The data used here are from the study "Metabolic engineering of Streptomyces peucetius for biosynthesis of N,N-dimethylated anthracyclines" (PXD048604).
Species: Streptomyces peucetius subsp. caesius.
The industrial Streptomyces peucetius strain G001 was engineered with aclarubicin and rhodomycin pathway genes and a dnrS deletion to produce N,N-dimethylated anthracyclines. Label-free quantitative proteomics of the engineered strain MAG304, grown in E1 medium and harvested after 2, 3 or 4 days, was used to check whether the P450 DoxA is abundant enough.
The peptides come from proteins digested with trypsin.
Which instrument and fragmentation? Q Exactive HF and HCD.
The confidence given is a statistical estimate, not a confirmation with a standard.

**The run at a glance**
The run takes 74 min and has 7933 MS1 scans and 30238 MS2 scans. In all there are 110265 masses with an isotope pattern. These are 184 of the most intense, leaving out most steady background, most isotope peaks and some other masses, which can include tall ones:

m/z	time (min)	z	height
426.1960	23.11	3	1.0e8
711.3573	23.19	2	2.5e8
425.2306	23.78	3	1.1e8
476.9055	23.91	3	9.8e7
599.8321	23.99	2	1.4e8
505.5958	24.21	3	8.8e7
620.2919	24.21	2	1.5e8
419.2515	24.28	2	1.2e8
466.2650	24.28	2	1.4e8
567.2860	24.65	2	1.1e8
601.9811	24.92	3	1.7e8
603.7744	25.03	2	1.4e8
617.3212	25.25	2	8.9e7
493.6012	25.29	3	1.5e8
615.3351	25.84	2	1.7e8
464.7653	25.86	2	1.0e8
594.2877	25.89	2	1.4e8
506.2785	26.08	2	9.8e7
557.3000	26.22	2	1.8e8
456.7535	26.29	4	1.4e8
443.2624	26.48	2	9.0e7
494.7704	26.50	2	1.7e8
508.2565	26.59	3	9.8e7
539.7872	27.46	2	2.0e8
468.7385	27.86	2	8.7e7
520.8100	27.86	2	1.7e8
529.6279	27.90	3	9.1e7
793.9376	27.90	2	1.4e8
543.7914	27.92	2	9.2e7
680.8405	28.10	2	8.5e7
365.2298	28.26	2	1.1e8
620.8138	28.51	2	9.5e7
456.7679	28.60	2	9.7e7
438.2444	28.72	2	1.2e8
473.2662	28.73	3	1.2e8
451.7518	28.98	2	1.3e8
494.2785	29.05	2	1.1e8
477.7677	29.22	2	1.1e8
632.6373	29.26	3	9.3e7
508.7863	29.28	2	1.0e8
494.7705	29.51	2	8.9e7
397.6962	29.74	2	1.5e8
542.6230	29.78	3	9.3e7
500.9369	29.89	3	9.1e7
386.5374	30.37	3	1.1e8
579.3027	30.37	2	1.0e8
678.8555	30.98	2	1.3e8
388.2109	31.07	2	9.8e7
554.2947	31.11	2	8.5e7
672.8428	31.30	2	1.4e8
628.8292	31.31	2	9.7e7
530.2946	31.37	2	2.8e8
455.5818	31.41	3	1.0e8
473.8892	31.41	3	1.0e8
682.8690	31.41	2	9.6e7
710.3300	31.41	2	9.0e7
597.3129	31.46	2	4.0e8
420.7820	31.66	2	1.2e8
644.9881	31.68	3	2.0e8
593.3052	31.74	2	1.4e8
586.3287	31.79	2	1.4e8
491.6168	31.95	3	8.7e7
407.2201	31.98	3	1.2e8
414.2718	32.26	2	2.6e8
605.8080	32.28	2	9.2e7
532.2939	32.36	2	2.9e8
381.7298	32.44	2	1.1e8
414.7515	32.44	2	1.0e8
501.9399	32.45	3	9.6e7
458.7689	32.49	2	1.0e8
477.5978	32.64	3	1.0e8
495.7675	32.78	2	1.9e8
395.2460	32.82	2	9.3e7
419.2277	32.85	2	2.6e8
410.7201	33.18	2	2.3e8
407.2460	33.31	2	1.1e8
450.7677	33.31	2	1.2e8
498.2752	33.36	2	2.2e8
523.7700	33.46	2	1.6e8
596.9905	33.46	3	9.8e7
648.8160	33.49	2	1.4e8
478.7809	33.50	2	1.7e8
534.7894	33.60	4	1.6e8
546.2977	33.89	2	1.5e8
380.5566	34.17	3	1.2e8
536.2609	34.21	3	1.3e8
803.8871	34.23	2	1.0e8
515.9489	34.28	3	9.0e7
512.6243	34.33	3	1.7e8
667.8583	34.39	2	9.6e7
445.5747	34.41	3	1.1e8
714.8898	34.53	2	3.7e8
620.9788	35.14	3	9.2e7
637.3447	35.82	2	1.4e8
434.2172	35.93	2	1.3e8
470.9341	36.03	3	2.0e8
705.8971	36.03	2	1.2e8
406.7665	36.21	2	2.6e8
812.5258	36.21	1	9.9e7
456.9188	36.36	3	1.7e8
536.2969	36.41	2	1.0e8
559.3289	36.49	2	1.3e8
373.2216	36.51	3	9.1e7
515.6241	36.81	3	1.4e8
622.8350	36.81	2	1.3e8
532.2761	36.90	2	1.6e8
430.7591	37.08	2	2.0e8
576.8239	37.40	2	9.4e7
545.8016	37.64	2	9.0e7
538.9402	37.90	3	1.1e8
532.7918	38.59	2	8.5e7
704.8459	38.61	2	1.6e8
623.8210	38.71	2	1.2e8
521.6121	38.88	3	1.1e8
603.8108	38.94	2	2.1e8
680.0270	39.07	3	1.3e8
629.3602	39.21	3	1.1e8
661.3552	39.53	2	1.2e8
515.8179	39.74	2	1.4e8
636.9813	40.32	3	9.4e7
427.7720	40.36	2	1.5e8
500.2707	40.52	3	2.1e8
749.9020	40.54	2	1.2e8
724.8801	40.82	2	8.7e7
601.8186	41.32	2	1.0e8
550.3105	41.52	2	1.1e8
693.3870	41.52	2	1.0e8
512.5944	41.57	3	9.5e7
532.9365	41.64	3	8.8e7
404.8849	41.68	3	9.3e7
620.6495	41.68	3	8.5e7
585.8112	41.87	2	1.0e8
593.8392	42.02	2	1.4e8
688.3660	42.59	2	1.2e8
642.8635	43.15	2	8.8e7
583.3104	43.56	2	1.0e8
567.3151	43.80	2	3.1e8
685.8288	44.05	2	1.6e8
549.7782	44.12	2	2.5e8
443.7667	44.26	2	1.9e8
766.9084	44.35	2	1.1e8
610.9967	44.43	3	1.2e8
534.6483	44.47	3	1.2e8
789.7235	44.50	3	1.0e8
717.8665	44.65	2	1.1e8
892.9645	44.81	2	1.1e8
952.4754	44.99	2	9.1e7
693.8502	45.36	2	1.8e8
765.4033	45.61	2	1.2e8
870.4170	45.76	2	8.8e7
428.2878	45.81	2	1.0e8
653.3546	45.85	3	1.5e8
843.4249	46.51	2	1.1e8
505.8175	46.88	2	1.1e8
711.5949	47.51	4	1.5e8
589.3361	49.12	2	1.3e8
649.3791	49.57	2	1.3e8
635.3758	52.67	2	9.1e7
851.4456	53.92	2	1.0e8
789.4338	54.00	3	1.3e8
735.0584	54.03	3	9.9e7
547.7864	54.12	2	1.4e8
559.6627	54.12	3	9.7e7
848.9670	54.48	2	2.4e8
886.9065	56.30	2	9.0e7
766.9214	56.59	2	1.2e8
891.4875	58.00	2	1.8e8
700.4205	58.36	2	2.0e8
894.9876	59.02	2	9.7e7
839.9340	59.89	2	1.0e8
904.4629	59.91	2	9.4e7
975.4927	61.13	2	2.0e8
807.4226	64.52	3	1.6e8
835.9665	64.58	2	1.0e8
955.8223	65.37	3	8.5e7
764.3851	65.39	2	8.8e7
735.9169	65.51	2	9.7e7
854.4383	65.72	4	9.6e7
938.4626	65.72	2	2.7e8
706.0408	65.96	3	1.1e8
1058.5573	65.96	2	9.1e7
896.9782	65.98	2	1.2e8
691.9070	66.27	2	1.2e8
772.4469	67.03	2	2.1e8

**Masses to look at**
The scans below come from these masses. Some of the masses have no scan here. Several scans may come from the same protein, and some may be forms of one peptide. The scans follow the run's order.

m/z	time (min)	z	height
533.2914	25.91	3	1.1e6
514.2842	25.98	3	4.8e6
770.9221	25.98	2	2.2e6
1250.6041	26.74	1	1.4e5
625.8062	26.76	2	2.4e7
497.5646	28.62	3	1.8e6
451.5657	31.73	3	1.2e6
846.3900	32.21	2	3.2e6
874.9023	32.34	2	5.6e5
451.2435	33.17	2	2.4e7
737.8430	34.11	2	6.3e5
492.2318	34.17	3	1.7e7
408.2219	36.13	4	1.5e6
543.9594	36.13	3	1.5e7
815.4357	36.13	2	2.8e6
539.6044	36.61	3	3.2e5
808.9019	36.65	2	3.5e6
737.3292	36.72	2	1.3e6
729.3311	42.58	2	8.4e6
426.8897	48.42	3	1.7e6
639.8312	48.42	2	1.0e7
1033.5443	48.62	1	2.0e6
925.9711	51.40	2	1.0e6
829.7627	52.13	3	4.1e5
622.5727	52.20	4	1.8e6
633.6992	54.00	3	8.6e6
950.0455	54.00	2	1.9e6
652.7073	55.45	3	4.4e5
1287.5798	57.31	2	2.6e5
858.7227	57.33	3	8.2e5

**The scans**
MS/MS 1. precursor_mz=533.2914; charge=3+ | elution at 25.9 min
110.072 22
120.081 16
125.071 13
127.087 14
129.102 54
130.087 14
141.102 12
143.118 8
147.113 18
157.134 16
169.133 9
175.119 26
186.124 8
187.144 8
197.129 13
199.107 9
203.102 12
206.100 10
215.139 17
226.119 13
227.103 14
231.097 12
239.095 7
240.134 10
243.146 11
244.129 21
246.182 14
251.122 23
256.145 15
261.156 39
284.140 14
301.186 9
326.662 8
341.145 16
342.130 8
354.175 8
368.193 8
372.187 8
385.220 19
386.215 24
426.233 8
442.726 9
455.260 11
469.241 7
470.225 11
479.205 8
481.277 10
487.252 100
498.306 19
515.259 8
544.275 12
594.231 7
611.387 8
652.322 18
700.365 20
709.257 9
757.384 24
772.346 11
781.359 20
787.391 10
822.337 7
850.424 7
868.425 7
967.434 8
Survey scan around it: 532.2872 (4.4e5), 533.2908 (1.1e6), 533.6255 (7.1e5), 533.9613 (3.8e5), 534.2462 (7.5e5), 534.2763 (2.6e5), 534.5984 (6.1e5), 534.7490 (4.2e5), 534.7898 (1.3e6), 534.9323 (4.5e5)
Fragment matches: 120.081 -> b2-H2O++, 129.102 -> y1-H2O, 130.087 -> y1-NH3, 147.113 -> y1, 240.134 -> b2-NH3, 243.146 -> y2-H2O, 244.129 -> y4++, 261.156 -> y2, 341.145 -> internal-PEN, 368.193 -> b3-NH3, 372.187 -> y3-H2O, 385.220 -> b3, 469.241 -> y4-H2O, 470.225 -> y4-NH3, 481.277 -> b4-NH3, 487.252 -> y4, 498.306 -> b4, 611.387 -> b5, 700.365 -> y7, 757.384 -> y8, 868.425 -> y9-H2O
Candidates, best first: {"[+57.0215]-AKQLITEGGGVPENK": "70%", "AK[+57.0215]QLITEGGGVPENK": "5%"}
The site of the modification is ambiguous.

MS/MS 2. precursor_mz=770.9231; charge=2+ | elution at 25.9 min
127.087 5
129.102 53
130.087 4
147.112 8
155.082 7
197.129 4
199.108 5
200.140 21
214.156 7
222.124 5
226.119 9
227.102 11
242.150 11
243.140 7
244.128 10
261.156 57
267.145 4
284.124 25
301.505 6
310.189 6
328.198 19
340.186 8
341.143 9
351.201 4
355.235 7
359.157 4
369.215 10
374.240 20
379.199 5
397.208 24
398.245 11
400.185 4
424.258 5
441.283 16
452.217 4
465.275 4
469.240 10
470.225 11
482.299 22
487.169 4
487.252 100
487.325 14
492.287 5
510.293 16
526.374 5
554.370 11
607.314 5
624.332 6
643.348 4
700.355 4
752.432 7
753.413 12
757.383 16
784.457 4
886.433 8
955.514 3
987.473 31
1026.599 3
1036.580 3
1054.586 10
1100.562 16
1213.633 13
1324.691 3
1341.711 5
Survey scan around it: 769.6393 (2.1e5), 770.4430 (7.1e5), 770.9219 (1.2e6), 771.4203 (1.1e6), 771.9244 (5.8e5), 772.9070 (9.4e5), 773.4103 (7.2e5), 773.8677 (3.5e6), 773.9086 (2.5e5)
Fragment matches: 129.102 -> y1-H2O, 130.087 -> y1-NH3, 147.112 -> y1, 197.129 -> internal-VP, 199.108 -> internal-PE-CO, 200.140 -> b2, 214.156 -> internal-QL-CO, 227.102 -> internal-PE, 242.150 -> internal-QL, 244.128 -> y2-NH3, 261.156 -> y2, 310.189 -> b3-H2O, 328.198 -> b3, 341.143 -> internal-PEN, 355.235 -> internal-QLI, 379.199 -> y8++, 424.258 -> b4-NH3, 441.283 -> b4, 469.240 -> y4-H2O, 470.225 -> y4-NH3, 487.252 -> y4, 526.374 -> a5, 554.370 -> b5, 607.314 -> y12++, 643.348 -> y6, 700.355 -> y7, 757.383 -> y8, 784.457 -> b7, 886.433 -> y9, 955.514 -> b10, 987.473 -> y10, 1026.599 -> a11, 1036.580 -> b11-H2O, 1054.586 -> b11, 1100.562 -> y11, 1213.633 -> y12, 1324.691 -> y13-NH3, 1341.711 -> y13
Candidates, best first: {"AKQLITEGGGVPENK": "99%"}

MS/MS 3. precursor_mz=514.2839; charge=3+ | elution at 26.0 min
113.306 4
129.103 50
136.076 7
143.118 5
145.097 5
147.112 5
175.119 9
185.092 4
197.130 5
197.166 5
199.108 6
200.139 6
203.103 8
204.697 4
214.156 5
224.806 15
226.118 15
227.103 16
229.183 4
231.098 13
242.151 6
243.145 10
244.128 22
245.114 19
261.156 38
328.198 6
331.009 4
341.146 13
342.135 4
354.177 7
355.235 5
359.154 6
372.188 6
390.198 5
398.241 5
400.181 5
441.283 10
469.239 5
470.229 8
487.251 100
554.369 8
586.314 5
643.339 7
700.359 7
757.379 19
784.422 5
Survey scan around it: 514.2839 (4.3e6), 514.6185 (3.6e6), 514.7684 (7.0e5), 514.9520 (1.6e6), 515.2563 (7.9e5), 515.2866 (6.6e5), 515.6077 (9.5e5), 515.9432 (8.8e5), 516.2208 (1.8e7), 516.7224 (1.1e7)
Same neutral mass as scan 2, at another charge and at about the same time. Recurring here: scan 2's b4, b5, y1, y2, y4, y6, y7 and y8.
Fragment matches: 129.103 -> y1-H2O, 147.112 -> y1, 197.130 -> internal-VP, 199.108 -> internal-PE-CO, 200.139 -> b2, 203.103 -> internal-TE-CO, 214.156 -> internal-QL-CO, 227.103 -> internal-PE, 231.098 -> internal-TE, 242.151 -> internal-QL, 243.145 -> y2-H2O, 244.128 -> y4++, 261.156 -> y2, 328.198 -> b3, 341.146 -> internal-PEN, 355.235 -> internal-QLI, 372.188 -> y3-H2O, 390.198 -> y3, 441.283 -> b4, 469.239 -> y4-H2O, 470.229 -> y4-NH3, 487.251 -> y4, 554.369 -> b5, 586.314 -> y5, 643.339 -> y6, 700.359 -> y7, 757.379 -> y8
Candidates, best first: {"AKQLITEGGGVPENK": "99%"}

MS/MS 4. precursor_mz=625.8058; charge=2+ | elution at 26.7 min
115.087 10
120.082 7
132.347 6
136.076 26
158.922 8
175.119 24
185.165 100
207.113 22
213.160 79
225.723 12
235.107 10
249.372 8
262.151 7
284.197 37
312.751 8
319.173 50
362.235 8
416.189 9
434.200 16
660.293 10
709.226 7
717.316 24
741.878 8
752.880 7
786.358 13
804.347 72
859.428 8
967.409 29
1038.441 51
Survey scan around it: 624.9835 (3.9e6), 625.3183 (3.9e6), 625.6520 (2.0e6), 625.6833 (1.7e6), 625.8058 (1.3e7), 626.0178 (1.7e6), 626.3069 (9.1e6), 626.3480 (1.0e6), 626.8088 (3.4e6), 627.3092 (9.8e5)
Fragment matches: 136.076 -> imm. Y, 175.119 -> y1, 185.165 -> a2, 207.113 -> internal-AY-CO, 213.160 -> b2, 235.107 -> internal-AY, 262.151 -> y2, 284.197 -> b3, 319.173 -> y3, 416.189 -> y4-H2O, 434.200 -> y4, 660.293 -> y6, 717.316 -> y7, 804.347 -> y8, 967.409 -> y9, 1038.441 -> y10
Candidates, best first: {"LVAYSGPEN[+0.9840]GSR": "99%"}

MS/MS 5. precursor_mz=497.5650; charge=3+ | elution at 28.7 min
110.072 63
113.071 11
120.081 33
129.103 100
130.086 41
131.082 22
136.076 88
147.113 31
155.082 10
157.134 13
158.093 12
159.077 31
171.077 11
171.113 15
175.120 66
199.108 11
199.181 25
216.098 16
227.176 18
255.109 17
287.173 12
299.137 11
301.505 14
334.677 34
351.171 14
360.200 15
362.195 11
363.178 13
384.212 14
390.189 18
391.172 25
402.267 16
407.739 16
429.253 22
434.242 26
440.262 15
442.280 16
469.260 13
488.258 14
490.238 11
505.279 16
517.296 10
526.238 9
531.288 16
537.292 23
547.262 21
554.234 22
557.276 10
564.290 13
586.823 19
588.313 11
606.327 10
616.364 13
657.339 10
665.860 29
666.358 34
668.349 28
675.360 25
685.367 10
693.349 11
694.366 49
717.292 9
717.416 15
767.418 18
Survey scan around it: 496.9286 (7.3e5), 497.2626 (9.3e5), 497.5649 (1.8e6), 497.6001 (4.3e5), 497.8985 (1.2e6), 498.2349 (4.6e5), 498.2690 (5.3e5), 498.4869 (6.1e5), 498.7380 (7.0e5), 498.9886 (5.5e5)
Fragment matches: 110.072 -> imm. H, 120.081 -> imm. F, 129.103 -> y1-H2O, 130.086 -> y1-NH3, 136.076 -> imm. Y, 147.113 -> y1, 287.173 -> y3-CH4SO, 351.171 -> y3, 390.189 -> b4-H2O, 391.172 -> b4-NH3, 434.242 -> y4-CH4SO, 505.279 -> y5-CH4SO, 554.234 -> b5-NH3, 606.327 -> y6-CH4SO, 717.292 -> b6-NH3
Candidates, best first: {"QAAHYYSTAFGM[+15.9949]K": "60%"}

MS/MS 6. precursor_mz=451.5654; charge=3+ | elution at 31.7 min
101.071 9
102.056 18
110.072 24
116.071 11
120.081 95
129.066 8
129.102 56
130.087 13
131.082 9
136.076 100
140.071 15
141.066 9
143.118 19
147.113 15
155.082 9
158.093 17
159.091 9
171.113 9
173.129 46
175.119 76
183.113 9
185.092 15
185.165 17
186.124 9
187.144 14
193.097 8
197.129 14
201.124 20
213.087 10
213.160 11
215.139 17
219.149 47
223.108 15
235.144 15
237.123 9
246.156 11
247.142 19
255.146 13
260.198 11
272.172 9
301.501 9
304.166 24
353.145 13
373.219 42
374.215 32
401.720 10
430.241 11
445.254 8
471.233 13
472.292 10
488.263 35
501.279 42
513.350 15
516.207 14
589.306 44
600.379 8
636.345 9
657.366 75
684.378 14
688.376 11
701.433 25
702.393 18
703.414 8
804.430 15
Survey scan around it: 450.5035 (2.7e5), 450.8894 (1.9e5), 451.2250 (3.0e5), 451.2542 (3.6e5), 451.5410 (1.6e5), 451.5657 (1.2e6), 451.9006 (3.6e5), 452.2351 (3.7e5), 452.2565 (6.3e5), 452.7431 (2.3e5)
Fragment matches: 102.056 -> a1, 136.076 -> imm. Y, 158.093 -> y1-NH3, 175.119 -> y1, 213.087 -> b2-H2O, 246.156 -> y2, 374.215 -> y4, 471.233 -> y5-NH3, 488.263 -> y5, 589.306 -> y6, 684.378 -> y7-H2O, 702.393 -> y7
Candidates, best first: {"ETASYVLTNGAAR": "99%"}

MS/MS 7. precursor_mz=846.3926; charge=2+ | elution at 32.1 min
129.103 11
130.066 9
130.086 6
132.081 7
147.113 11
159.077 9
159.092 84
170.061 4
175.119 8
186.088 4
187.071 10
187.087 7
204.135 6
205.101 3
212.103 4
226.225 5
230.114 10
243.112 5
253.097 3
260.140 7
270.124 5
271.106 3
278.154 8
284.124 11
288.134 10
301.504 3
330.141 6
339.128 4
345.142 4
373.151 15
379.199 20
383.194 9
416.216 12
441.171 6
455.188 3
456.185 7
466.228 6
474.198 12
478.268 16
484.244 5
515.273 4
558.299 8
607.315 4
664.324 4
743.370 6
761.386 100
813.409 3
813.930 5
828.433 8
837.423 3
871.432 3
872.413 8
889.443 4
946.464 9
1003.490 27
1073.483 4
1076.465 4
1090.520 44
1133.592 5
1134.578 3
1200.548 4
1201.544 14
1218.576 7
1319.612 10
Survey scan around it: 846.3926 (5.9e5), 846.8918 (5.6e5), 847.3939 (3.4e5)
Fragment matches: 129.103 -> y1-H2O, 130.086 -> y1-NH3, 147.113 -> y1, 159.077 -> a2, 159.092 -> imm. W, 186.088 -> internal-GQ, 187.071 -> b2, 212.103 -> internal-TQ-H2O, 230.114 -> internal-TQ, 260.140 -> y2-H2O, 270.124 -> internal-WT-H2O, 278.154 -> y2, 284.124 -> internal-PGE, 288.134 -> internal-WT, 330.141 -> internal-QSGG, 373.151 -> b3, 379.199 -> y3, 383.194 -> internal-PGEV, 456.185 -> b4-H2O, 474.198 -> b4, 478.268 -> y4, 607.315 -> y5, 743.370 -> y7-H2O, 761.386 -> y7, 871.432 -> y8-H2O, 872.413 -> y8-NH3, 889.443 -> y8, 946.464 -> y9, 1003.490 -> y10, 1073.483 -> y11-NH3, 1090.520 -> y11, 1201.544 -> y12-NH3, 1218.576 -> y12
Candidates, best first: {"GEWTQSGGQPGEVTMK": "99%"}

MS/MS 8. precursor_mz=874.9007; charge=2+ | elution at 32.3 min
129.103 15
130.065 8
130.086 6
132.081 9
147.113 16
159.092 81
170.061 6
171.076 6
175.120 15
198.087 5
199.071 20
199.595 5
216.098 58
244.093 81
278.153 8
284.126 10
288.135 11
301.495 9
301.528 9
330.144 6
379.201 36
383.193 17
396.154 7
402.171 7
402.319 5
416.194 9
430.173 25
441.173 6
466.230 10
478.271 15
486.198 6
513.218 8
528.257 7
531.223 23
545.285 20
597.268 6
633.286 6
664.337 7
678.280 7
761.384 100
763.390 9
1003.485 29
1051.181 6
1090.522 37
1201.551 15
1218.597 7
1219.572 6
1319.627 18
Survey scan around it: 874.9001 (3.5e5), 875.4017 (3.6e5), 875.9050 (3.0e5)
Relative to scan 7, the neutral mass is about 57.02 Da heavier. The peaks in common include that scan's y1, y2, y3, y4, y7, y10 and y11. Moved by the same mass: scan 7's b2 to 244.093, b3 to 430.173, b4 to 531.223, y5 to 664.337 (y6 here).
Fragment matches: 129.103 -> y1-H2O, 130.086 -> y1-NH3, 147.113 -> y1, 159.092 -> imm. W, 216.098 -> a2, 244.093 -> b2, 278.153 -> y2, 284.126 -> internal-PGE, 288.135 -> internal-WT, 330.144 -> internal-QSGG, 379.201 -> y3, 383.193 -> internal-PGEV, 416.194 -> internal-WTQ, 430.173 -> b3, 478.271 -> y4, 531.223 -> b4, 664.337 -> y6, 761.384 -> y7, 1003.485 -> y10, 1090.522 -> y11, 1201.551 -> y12-NH3, 1319.627 -> y13
Candidates, best first: {"[+57.0215]-GEWTQSGGQPGEVTMK": "65%", "GE[+57.0215]WTQSGGQPGEVTMK": "5%"}
The site of the modification is ambiguous.

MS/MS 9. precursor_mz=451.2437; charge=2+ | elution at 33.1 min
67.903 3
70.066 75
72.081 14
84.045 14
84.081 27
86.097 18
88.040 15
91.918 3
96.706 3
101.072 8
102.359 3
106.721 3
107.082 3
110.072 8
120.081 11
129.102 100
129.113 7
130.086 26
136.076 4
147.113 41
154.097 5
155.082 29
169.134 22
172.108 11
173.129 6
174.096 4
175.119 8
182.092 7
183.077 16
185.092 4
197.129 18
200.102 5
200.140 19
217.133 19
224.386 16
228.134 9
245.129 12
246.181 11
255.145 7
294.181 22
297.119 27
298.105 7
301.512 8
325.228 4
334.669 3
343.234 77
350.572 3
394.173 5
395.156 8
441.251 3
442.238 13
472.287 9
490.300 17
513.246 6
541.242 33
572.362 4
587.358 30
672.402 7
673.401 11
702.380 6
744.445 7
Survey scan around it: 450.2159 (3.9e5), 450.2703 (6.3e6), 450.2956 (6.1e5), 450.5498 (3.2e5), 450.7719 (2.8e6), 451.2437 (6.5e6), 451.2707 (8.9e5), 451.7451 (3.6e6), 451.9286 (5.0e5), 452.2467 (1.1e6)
Fragment matches: 70.066 -> imm. P, 72.081 -> imm. V, 84.045 -> imm. Q-NH3, 84.081 -> imm. K-NH3, 88.040 -> imm. D, 101.072 -> a1, 120.081 -> imm. F, 129.102 -> y1-H2O, 130.086 -> y1-NH3, 147.113 -> y1, 169.134 -> internal-PV-CO, 172.108 -> a2, 182.092 -> b2-H2O, 183.077 -> b2-NH3, 197.129 -> internal-PV, 200.102 -> b2, 217.133 -> internal-PF-CO, 245.129 -> internal-PF, 246.181 -> y2, 294.181 -> y5++, 297.119 -> b3-H2O, 298.105 -> b3-NH3, 343.234 -> y3, 394.173 -> b4-H2O, 395.156 -> b4-NH3, 441.251 -> internal-PFPV, 442.238 -> parent-H2O++, 490.300 -> y4, 541.242 -> b5-H2O, 587.358 -> y5, 702.380 -> y6
Candidates, best first: {"QADPFPVK": "99%"}

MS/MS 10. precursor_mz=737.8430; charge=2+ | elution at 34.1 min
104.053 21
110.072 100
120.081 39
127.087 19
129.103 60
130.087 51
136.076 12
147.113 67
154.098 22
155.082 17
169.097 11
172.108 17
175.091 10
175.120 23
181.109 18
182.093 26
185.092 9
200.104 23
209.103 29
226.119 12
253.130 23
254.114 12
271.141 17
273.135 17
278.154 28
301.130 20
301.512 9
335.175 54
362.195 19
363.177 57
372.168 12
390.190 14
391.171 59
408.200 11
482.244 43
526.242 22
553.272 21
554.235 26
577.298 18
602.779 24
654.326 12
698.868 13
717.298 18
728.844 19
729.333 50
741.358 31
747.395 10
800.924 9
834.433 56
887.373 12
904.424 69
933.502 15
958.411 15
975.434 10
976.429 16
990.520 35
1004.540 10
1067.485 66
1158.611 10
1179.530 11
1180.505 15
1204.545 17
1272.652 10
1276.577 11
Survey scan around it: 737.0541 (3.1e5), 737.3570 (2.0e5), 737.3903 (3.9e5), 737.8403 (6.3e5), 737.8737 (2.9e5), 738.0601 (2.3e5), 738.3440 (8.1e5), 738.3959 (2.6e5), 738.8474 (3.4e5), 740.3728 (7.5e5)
Fragment matches: 104.053 -> imm. M, 110.072 -> imm. H, 120.081 -> imm. F, 129.103 -> y1-H2O, 130.087 -> y1-NH3, 136.076 -> imm. Y, 147.113 -> y1, 172.108 -> a2, 181.109 -> internal-AH-CO, 182.093 -> b2-H2O, 200.104 -> b2, 209.103 -> internal-AH, 253.130 -> b3-H2O, 254.114 -> b3-NH3, 271.141 -> b3, 273.135 -> internal-HY-CO, 278.154 -> y2, 301.130 -> internal-HY, 335.175 -> y3, 372.168 -> internal-AHY, 390.190 -> b4-H2O, 391.171 -> b4-NH3, 408.200 -> b4, 482.244 -> y4, 554.235 -> b5-NH3, 602.779 -> y10++, 654.326 -> y6, 717.298 -> b6-NH3, 728.844 -> parent-H2O++, 729.333 -> parent-NH3++, 741.358 -> y7, 904.424 -> y8, 975.434 -> b9-H2O, 1067.485 -> y9, 1179.530 -> b11-H2O, 1180.505 -> b11-NH3, 1204.545 -> y10
Candidates, best first: {"QAAHYYSTAFGMK": "99%"}

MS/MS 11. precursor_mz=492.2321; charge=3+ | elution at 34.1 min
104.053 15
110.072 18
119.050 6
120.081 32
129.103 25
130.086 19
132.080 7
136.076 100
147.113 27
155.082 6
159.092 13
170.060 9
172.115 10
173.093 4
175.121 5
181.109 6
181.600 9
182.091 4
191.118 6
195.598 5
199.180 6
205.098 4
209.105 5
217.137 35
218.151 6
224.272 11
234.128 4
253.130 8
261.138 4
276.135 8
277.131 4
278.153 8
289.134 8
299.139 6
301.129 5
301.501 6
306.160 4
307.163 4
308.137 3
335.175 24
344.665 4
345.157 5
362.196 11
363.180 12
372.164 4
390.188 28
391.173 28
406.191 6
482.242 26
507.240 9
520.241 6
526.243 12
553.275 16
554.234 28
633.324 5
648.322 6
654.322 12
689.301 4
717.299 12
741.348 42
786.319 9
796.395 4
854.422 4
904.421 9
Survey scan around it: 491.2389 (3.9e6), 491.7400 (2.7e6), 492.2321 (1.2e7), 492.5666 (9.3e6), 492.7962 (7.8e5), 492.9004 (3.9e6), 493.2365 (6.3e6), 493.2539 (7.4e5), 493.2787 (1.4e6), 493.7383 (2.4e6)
Same neutral mass as scan 10, in a different charge state and at about the same time. Shared peaks include that scan's y1, y2, y3, y4, y6, y7 and y8.
Fragment matches: 104.053 -> imm. M, 110.072 -> imm. H, 120.081 -> imm. F, 129.103 -> y1-H2O, 130.086 -> y1-NH3, 136.076 -> imm. Y, 147.113 -> y1, 155.082 -> internal-TA-H2O, 173.093 -> internal-TA, 181.109 -> internal-AH-CO, 182.091 -> b2-H2O, 195.598 -> b4-H2O++, 205.098 -> internal-FG, 209.105 -> internal-AH, 253.130 -> b3-H2O, 276.135 -> internal-AFG, 277.131 -> b5-H2O++, 278.153 -> y2, 301.129 -> internal-HY, 335.175 -> y3, 372.164 -> internal-AHY, 390.188 -> b4-H2O, 391.173 -> b4-NH3, 482.242 -> y4, 553.275 -> y5, 554.234 -> b5-NH3, 654.322 -> y6, 717.299 -> b6-NH3, 741.348 -> y7, 904.421 -> y8
Candidates, best first: {"QAAHYYSTAFGMK": "99%"}

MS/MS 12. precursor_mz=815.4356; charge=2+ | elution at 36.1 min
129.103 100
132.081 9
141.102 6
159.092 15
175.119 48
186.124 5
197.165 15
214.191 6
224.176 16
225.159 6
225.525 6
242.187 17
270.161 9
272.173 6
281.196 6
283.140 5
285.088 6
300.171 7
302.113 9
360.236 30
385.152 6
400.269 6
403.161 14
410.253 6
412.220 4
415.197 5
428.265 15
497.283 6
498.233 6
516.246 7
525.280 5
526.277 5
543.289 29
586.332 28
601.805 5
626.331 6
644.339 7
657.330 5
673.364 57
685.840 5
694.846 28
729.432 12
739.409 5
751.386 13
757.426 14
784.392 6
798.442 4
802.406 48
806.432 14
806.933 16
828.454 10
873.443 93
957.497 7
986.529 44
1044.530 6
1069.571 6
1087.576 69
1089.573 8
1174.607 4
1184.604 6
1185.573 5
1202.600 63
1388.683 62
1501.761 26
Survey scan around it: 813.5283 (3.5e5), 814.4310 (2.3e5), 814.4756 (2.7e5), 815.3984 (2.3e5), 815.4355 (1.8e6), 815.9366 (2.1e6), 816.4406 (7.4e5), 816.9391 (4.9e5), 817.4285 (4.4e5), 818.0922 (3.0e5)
Fragment matches: 159.092 -> imm. W, 175.119 -> y1, 186.124 -> internal-GK, 214.191 -> a2, 224.176 -> b2-H2O, 225.159 -> b2-NH3, 242.187 -> b2, 300.171 -> internal-LW, 302.113 -> internal-WD, 360.236 -> y3, 385.152 -> internal-WDT-H2O, 400.269 -> a3, 403.161 -> internal-WDT, 410.253 -> b3-H2O, 412.220 -> internal-PEGK, 415.197 -> internal-LWD, 428.265 -> b3, 516.246 -> internal-LWDT, 525.280 -> b4-H2O, 543.289 -> b4, 586.332 -> y5, 601.805 -> y11++, 626.331 -> b5-H2O, 644.339 -> b5, 673.364 -> y6, 685.840 -> y12-H2O++, 694.846 -> y12++, 729.432 -> a6, 739.409 -> b6-H2O, 751.386 -> y13++, 757.426 -> b6, 784.392 -> y7-H2O, 802.406 -> y7, 806.432 -> parent-H2O++, 806.933 -> parent-H2O++ 13C, 828.454 -> b7, 873.443 -> y8, 957.497 -> b8, 986.529 -> y9, 1044.530 -> b9, 1069.571 -> y10-H2O, 1087.576 -> y10, 1185.573 -> y11-NH3, 1202.600 -> y11, 1388.683 -> y12, 1501.761 -> y13
Candidates, best first: {"KLWDTLAESPEGKR": "99%"}

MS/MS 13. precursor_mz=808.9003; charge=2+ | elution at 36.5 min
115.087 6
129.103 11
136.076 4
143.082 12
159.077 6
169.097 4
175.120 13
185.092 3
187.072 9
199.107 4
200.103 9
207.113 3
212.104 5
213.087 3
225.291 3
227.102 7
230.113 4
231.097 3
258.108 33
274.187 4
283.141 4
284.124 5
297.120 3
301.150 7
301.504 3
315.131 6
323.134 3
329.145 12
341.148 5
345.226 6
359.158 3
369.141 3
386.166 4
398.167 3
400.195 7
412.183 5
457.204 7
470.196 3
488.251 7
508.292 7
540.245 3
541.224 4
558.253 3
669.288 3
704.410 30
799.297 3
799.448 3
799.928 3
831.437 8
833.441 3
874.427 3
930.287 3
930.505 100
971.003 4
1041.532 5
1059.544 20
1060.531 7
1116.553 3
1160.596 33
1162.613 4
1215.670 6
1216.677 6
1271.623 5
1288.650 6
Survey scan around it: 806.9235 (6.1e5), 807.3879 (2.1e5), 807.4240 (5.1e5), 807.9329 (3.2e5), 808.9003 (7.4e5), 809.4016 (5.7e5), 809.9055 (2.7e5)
Fragment matches: 115.087 -> a2, 136.076 -> imm. Y, 143.082 -> b2, 159.077 -> internal-AD-CO, 187.072 -> internal-AD, 199.107 -> internal-EP-CO, 200.103 -> internal-AQ, 213.087 -> internal-TE-H2O, 227.102 -> internal-EP, 230.113 -> a3, 231.097 -> internal-TE, 258.108 -> b3, 274.187 -> y2, 301.150 -> a4, 315.131 -> internal-DAQ, 329.145 -> b4, 341.148 -> internal-QTE-H2O, 345.226 -> y3, 359.158 -> internal-QTE, 386.166 -> internal-ADAQ, 457.204 -> b5, 508.292 -> y4, 540.245 -> b6-H2O, 541.224 -> b6-NH3, 558.253 -> b6, 669.288 -> b7-H2O, 704.410 -> y6, 833.441 -> y7, 930.505 -> y8, 1041.532 -> y9-H2O, 1059.544 -> y9, 1160.596 -> y10, 1271.623 -> y11-NH3, 1288.650 -> y11
Candidates, best first: {"AADAQTEPEPVYARV": "99%"}

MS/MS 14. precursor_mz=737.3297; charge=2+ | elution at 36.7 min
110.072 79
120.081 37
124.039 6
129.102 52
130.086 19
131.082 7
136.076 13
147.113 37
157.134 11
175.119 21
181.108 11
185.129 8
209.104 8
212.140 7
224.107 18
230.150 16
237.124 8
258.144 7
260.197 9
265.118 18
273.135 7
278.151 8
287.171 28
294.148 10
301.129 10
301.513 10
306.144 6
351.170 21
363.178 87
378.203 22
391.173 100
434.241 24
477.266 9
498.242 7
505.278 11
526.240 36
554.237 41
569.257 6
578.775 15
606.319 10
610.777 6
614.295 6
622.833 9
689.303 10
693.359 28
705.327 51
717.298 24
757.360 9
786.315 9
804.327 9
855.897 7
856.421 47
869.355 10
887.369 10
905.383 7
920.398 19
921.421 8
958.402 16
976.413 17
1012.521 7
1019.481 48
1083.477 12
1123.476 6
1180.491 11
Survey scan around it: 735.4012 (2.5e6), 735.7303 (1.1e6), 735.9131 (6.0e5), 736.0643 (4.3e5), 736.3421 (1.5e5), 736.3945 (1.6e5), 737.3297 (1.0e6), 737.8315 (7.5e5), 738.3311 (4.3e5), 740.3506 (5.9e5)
Fragment matches: 110.072 -> imm. H, 120.081 -> imm. F, 129.102 -> y1-H2O, 130.086 -> y1-NH3, 136.076 -> imm. Y, 147.113 -> y1, 181.108 -> internal-AH-CO, 209.104 -> internal-AH, 230.150 -> y2-CH4SO, 273.135 -> internal-HY-CO, 287.171 -> y3-CH4SO, 294.148 -> y2, 301.129 -> internal-HY, 351.170 -> y3, 363.178 -> a4, 391.173 -> b4, 434.241 -> y4-CH4SO, 498.242 -> y4, 505.278 -> y5-CH4SO, 526.240 -> a5, 554.237 -> b5, 578.775 -> y10-CH4SO++, 610.777 -> y10++, 689.303 -> a6, 693.359 -> y7-CH4SO, 705.327 -> parent-CH4SO++, 717.298 -> b6, 757.360 -> y7, 786.315 -> b7-H2O, 804.327 -> b7, 856.421 -> y8-CH4SO, 887.369 -> b8-H2O, 905.383 -> b8, 958.402 -> b9-H2O, 976.413 -> b9, 1019.481 -> y9-CH4SO, 1083.477 -> y9, 1123.476 -> b10, 1180.491 -> b11
Candidates, best first: {"[-17.0265]-QAAHYYSTAFGM[+15.9949]K": "99%"}

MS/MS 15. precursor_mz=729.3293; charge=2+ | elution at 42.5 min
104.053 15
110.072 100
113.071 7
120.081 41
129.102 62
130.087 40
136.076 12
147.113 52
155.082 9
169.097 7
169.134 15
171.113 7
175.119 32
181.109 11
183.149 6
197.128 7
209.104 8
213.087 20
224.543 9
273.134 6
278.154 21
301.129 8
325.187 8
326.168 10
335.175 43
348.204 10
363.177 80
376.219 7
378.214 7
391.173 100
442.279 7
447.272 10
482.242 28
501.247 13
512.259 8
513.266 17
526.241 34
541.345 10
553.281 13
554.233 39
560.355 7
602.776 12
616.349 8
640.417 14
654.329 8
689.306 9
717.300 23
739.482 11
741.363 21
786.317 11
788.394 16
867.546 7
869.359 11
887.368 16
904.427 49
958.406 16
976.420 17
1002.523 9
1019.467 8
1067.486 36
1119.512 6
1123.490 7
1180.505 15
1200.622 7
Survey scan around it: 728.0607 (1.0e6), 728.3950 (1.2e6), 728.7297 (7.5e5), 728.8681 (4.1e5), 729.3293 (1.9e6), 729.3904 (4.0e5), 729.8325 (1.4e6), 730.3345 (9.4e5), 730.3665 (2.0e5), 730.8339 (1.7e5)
Compared with scan 14, the neutral mass is about 16.00 Da lighter. Shared peaks include that scan's b4, b5, b6, b9, b10, b11 and y1. Moved by the same mass: that scan's y2 to 278.154, y3 to 335.175, y4 to 482.242, y7 to 741.363, y9 to 1067.486.
Fragment matches: 104.053 -> imm. M, 110.072 -> imm. H, 120.081 -> imm. F, 129.102 -> y1-H2O, 130.087 -> y1-NH3, 136.076 -> imm. Y, 147.113 -> y1, 155.082 -> a2, 181.109 -> internal-AH-CO, 209.104 -> internal-AH, 273.134 -> internal-HY-CO, 278.154 -> y2, 301.129 -> internal-HY, 335.175 -> y3, 363.177 -> a4, 391.173 -> b4, 482.242 -> y4, 526.241 -> a5, 553.281 -> y5, 554.233 -> b5, 602.776 -> y10++, 654.329 -> y6, 689.306 -> a6, 717.300 -> b6, 741.363 -> y7, 786.317 -> b7-H2O, 887.368 -> b8-H2O, 904.427 -> y8, 958.406 -> b9-H2O, 976.420 -> b9, 1067.486 -> y9, 1123.490 -> b10, 1180.505 -> b11
Candidates, best first: {"[-17.0265]-QAAHYYSTAFGMK": "99%"}

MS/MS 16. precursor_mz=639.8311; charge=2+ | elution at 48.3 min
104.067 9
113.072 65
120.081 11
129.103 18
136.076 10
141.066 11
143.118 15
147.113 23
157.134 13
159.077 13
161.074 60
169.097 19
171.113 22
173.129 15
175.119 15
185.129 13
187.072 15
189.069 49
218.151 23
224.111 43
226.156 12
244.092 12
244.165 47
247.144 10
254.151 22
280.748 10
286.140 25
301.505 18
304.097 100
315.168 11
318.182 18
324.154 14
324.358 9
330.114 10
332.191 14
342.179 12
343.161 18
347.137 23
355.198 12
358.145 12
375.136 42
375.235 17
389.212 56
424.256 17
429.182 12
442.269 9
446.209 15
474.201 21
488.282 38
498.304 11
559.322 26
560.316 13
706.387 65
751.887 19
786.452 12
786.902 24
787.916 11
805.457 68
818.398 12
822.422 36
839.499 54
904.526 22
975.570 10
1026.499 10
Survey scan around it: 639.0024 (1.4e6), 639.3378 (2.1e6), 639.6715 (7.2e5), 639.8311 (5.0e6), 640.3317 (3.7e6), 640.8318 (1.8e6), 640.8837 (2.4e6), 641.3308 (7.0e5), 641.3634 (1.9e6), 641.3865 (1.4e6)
Fragment matches: 120.081 -> imm. F, 129.103 -> y1-H2O, 143.118 -> internal-AV-CO, 147.113 -> y1, 159.077 -> internal-DA-CO, 161.074 -> a2, 171.113 -> internal-AV, 187.072 -> internal-DA, 189.069 -> b2, 218.151 -> y2, 247.144 -> internal-VF, 286.140 -> internal-DAV, 304.097 -> b3, 315.168 -> y3-NH3, 318.182 -> internal-VFA, 332.191 -> y3, 342.179 -> internal-AVGN, 347.137 -> a4, 375.136 -> b4, 389.212 -> y4, 446.209 -> a5, 474.201 -> b5, 488.282 -> y5, 559.322 -> y6, 706.387 -> y7, 805.457 -> y8, 904.526 -> y9, 975.570 -> y10
Candidates, best first: {"GMDAVVFAVGNAK": "99%"}

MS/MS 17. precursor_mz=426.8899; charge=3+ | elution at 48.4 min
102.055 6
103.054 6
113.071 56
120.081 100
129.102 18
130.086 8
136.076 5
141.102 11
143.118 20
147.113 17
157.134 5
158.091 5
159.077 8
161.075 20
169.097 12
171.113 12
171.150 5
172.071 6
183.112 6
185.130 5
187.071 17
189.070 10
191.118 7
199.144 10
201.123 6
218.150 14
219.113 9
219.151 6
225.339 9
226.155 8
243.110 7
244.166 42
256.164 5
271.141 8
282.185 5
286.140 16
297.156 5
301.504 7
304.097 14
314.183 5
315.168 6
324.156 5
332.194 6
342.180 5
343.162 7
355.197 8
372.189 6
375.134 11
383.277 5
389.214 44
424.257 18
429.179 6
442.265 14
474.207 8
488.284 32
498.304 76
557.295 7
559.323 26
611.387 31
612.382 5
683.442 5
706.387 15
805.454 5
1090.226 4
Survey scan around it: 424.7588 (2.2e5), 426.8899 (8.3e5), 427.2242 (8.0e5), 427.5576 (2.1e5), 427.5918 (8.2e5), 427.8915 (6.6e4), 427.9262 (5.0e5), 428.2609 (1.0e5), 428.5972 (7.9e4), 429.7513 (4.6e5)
Same neutral mass as scan 16, at another charge and at about the same time. Shared peaks include scan 16's y1, y2, y3, y4, y5, y6, y7 and y8.
Fragment matches: 120.081 -> imm. F, 129.102 -> y1-H2O, 130.086 -> y1-NH3, 147.113 -> y1, 161.075 -> a2, 189.070 -> b2, 201.123 -> y2-NH3, 218.150 -> y2, 243.110 -> internal-GNA, 271.141 -> internal-VGN, 286.140 -> internal-DAV, 304.097 -> b3, 314.183 -> y3-H2O, 315.168 -> y3-NH3, 332.194 -> y3, 342.180 -> internal-AVGN, 372.189 -> y4-NH3, 375.134 -> b4, 389.214 -> y4, 474.207 -> b5, 488.284 -> y5, 559.323 -> y6, 706.387 -> y7, 805.454 -> y8
Candidates, best first: {"GMDAVVFAVGNAK": "99%"}

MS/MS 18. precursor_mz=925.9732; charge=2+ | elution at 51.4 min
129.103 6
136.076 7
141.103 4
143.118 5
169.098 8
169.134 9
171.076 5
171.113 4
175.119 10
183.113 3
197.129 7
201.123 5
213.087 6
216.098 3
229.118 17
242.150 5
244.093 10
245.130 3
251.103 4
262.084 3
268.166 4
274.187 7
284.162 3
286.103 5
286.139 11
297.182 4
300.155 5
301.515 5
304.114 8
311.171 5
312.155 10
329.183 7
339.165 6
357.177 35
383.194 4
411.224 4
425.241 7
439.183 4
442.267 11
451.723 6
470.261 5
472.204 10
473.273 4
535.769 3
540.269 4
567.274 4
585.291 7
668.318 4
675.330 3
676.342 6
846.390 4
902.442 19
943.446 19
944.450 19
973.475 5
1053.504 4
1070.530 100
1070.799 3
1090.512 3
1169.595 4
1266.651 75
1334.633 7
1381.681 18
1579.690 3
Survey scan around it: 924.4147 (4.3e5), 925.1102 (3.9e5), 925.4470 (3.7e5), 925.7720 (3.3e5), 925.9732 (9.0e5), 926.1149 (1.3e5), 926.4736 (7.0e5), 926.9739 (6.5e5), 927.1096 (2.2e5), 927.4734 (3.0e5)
Fragment matches: 141.103 -> internal-PA-CO, 143.118 -> internal-GI-CO, 169.098 -> internal-PA, 169.134 -> internal-PV-CO, 171.113 -> internal-GI, 175.119 -> y1, 197.129 -> internal-PV, 201.123 -> a2, 213.087 -> internal-DP, 229.118 -> b2, 242.150 -> internal-AGI, 244.093 -> internal-DAG, 268.166 -> internal-VPA, 274.187 -> y2, 286.139 -> internal-GID, 300.155 -> b3, 312.155 -> internal-DPV, 329.183 -> a4, 339.165 -> b4-H2O, 357.177 -> b4, 383.194 -> internal-GIDP, 411.224 -> internal-APEL, 425.241 -> internal-IDPV, 442.267 -> a5, 470.261 -> b5, 535.769 -> y9++, 567.274 -> b6-H2O, 585.291 -> b6, 676.342 -> y5, 902.442 -> y7, 973.475 -> y8, 1053.504 -> y9-NH3, 1070.530 -> y9, 1169.595 -> y10, 1266.651 -> y11, 1381.681 -> y12
Candidates, best first: {"LDAGIDPVPAPELC[+57.0215]EVR": "99%"}

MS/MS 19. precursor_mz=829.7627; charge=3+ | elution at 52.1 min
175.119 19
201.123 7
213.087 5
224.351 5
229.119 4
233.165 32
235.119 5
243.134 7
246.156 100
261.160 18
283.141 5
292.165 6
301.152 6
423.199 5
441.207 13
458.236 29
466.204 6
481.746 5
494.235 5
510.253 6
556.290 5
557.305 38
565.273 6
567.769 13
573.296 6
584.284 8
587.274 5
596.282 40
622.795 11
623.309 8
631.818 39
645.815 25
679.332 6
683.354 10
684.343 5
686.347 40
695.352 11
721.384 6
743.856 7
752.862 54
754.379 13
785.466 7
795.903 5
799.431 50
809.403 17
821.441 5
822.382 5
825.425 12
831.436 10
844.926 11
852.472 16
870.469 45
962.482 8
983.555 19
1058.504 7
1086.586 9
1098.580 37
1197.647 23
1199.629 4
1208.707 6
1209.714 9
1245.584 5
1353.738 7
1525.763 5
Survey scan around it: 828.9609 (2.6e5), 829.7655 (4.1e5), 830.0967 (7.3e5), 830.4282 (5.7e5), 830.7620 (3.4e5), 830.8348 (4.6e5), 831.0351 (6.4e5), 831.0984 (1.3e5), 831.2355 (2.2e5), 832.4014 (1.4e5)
Fragment matches: 175.119 -> y1, 201.123 -> internal-DL-CO, 213.087 -> internal-PD, 229.119 -> internal-DL, 233.165 -> a2, 243.134 -> internal-IE, 246.156 -> y2, 261.160 -> b2, 423.199 -> internal-ADHV, 441.207 -> y4-NH3, 458.236 -> y4, 481.746 -> b9++, 510.253 -> b10++, 556.290 -> a5, 557.305 -> y5, 567.769 -> b11++, 584.284 -> b5, 587.274 -> b12-H2O++, 596.282 -> b12++, 645.815 -> b13++, 683.354 -> b6, 686.347 -> y6, 695.352 -> b14++, 743.856 -> b15-H2O++, 752.862 -> b15++, 799.431 -> y7, 809.403 -> b16++, 825.425 -> b8, 844.926 -> b17++, 870.469 -> y8, 962.482 -> b9, 983.555 -> y9, 1098.580 -> y10, 1197.647 -> y11, 1353.738 -> y13
Candidates, best first: {"FLADHVAAHGDGVVDLAIEVPDAR": "99%"}

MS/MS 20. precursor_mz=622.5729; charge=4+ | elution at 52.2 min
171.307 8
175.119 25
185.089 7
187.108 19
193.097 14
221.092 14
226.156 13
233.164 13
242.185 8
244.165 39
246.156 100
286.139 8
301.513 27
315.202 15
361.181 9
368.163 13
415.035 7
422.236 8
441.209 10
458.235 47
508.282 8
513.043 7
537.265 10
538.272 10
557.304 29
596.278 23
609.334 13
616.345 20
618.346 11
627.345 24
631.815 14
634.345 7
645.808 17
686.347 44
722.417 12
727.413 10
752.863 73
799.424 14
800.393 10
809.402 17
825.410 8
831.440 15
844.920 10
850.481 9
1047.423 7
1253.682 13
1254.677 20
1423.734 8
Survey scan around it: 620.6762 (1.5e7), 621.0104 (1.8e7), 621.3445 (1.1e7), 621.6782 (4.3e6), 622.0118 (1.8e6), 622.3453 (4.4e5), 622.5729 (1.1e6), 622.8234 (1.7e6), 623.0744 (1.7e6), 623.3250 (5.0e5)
The same neutral mass as scan 19, in a different charge state and at about the same time. The peaks in common include scan 19's b16++, b17++, y1, y2, y4, y5, y6 and y7.
Fragment matches: 175.119 -> y1, 233.164 -> a2, 246.156 -> y2, 361.181 -> y3, 441.209 -> y4-NH3, 458.235 -> y4, 557.304 -> y5, 596.278 -> b12++, 645.808 -> b13++, 686.347 -> y6, 752.863 -> b15++, 799.424 -> y7, 800.393 -> b16-H2O++, 809.402 -> b16++, 825.410 -> b8, 844.920 -> b17++
Candidates, best first: {"FLADHVAAHGDGVVDLAIEVPDAR": "99%"}

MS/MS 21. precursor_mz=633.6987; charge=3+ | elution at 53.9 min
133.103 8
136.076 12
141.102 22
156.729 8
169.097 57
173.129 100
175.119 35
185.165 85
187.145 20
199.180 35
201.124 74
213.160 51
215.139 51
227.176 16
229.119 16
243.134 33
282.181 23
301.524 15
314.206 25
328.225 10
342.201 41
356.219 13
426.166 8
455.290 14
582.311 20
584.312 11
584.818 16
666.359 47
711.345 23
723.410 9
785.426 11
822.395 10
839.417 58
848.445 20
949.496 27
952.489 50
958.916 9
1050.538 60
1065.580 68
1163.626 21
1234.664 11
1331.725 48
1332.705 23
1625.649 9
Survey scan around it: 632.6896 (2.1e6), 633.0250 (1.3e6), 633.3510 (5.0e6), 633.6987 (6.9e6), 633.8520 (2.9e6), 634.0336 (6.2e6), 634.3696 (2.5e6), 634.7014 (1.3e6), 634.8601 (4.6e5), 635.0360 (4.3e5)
Fragment matches: 175.119 -> y1, 185.165 -> a2, 213.160 -> b2, 282.181 -> internal-IPA, 314.206 -> a3, 342.201 -> b3, 356.219 -> internal-ELI, 455.290 -> b4, 582.311 -> y10++, 666.359 -> y12++, 848.445 -> y7, 949.496 -> y8, 1050.538 -> y9, 1163.626 -> y10, 1234.664 -> y11, 1331.725 -> y12
Candidates, best first: {"LVELIPALTTSEETVKR": "99%"}

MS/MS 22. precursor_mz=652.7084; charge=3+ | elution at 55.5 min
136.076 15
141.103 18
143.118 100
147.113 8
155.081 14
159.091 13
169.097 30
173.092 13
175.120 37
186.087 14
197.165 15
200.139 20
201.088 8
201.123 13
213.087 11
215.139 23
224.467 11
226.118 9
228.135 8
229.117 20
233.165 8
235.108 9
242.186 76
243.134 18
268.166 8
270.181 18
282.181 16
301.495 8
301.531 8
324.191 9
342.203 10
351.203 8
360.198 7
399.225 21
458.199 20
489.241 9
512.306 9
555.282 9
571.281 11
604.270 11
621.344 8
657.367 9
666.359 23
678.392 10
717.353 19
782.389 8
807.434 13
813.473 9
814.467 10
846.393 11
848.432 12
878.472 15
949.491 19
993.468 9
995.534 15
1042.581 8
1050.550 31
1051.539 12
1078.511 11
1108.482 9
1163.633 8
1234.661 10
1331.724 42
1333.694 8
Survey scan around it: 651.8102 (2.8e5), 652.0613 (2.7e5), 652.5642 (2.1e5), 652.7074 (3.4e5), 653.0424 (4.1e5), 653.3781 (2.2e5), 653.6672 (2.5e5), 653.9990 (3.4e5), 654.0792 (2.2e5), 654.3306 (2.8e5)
Compared with scan 21, the neutral mass is about 57.03 Da heavier. Recurring here: scan 21's y1, y7, y8, y9, y10, y11, y12 and y12++. Shifted by that mass: that scan's b2 to 270.181, b3 to 399.225.
Fragment matches: 141.103 -> internal-PA-CO, 143.118 -> a1, 169.097 -> internal-PA, 175.120 -> y1, 201.123 -> internal-TV, 215.139 -> internal-LT, 229.117 -> internal-VE, 242.186 -> a2, 243.134 -> internal-EL, 270.181 -> b2, 282.181 -> internal-IPA, 324.191 -> internal-VEL-H2O, 342.203 -> internal-VEL, 399.225 -> b3, 512.306 -> b4, 657.367 -> y12-H2O++, 666.359 -> y12++, 848.432 -> y7, 949.491 -> y8, 1050.550 -> y9, 1163.633 -> y10, 1234.661 -> y11, 1331.724 -> y12
Candidates, best first: {"[+57.0215]-LVELIPALTTSEETVKR": "65%"}

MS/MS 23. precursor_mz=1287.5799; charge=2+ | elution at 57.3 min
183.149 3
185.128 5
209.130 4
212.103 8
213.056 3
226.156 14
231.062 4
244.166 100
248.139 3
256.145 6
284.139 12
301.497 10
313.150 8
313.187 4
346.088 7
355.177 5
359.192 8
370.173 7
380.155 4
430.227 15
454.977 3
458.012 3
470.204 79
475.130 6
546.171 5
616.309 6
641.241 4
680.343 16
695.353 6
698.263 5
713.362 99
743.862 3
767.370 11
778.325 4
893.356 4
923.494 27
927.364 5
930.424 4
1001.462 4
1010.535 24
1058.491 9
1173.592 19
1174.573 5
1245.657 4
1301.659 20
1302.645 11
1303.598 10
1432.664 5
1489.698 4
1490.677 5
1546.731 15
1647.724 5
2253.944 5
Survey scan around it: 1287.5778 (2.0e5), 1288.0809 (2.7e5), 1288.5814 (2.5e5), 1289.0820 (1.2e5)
Fragment matches: 185.128 -> b2, 212.103 -> internal-PN, 226.156 -> y2-H2O, 231.062 -> internal-DD, 244.166 -> y2, 256.145 -> internal-PW-CO, 284.139 -> internal-PW, 313.150 -> internal-PNT, 346.088 -> internal-DDD, 355.177 -> internal-PWA, 359.192 -> y3, 370.173 -> internal-GPNT, 430.227 -> y4, 470.204 -> internal-PWAD, 475.130 -> internal-DDDE, 616.309 -> y5, 641.241 -> b6-H2O, 680.343 -> internal-PLPWAD, 695.353 -> y6-H2O, 698.263 -> b7-H2O, 713.362 -> y6, 923.494 -> y8, 927.364 -> b9, 1010.535 -> y9, 1173.592 -> y10, 1301.659 -> y12, 1489.698 -> y14, 1546.731 -> y15
Candidates, best first: {"ALDDDEGPNTGGMGAYSPLPWADPK": "99%"}

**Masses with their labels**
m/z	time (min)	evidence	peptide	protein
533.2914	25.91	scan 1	[+57.0215]-AKQLITEGGGVPENK (uncertain)	-
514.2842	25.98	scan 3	AKQLITEGGGVPENK	-
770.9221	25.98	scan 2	AKQLITEGGGVPENK	-
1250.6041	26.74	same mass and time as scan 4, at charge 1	LVAYSGPEN[+0.9840]GSR	hppD
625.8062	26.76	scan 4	LVAYSGPEN[+0.9840]GSR	hppD
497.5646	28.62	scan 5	QAAHYYSTAFGM[+15.9949]K (uncertain)	hppD, if the peptide is right
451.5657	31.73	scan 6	ETASYVLTNGAAR	hppD
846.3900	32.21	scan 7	GEWTQSGGQPGEVTMK	-
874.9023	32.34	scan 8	[+57.0215]-GEWTQSGGQPGEVTMK (uncertain)	-
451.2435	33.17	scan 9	QADPFPVK	hppD
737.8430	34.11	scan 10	QAAHYYSTAFGMK	hppD
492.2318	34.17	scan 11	QAAHYYSTAFGMK	hppD
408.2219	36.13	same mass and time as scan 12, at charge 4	KLWDTLAESPEGKR	-
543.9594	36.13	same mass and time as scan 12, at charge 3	KLWDTLAESPEGKR	-
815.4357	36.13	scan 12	KLWDTLAESPEGKR	-
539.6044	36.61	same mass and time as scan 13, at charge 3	AADAQTEPEPVYARV	-
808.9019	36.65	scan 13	AADAQTEPEPVYARV	-
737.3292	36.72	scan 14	[-17.0265]-QAAHYYSTAFGM[+15.9949]K	hppD
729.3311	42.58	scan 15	[-17.0265]-QAAHYYSTAFGMK	hppD
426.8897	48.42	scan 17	GMDAVVFAVGNAK	hppD
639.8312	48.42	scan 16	GMDAVVFAVGNAK	hppD
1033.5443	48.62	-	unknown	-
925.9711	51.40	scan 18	LDAGIDPVPAPELC[+57.0215]EVR	-
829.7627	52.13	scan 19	FLADHVAAHGDGVVDLAIEVPDAR	hppD
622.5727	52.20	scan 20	FLADHVAAHGDGVVDLAIEVPDAR	hppD
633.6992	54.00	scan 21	LVELIPALTTSEETVKR	-
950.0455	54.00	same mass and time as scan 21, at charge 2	LVELIPALTTSEETVKR	-
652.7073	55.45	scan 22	[+57.0215]-LVELIPALTTSEETVKR (uncertain)	-
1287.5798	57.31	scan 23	ALDDDEGPNTGGMGAYSPLPWADPK	-
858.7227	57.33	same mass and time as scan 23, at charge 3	ALDDDEGPNTGGMGAYSPLPWADPK	-

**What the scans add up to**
- Scans 4, 6, 9, 10, 11, 14, 15, 16, 17, 19 and 20: 6 peptides of 4-hydroxyphenylpyruvate dioxygenase (hppD, A0ABY6I8Q6). These scans cover residues 14-72 and 88-111 of its 381 residues. Scan 5 may belong here too.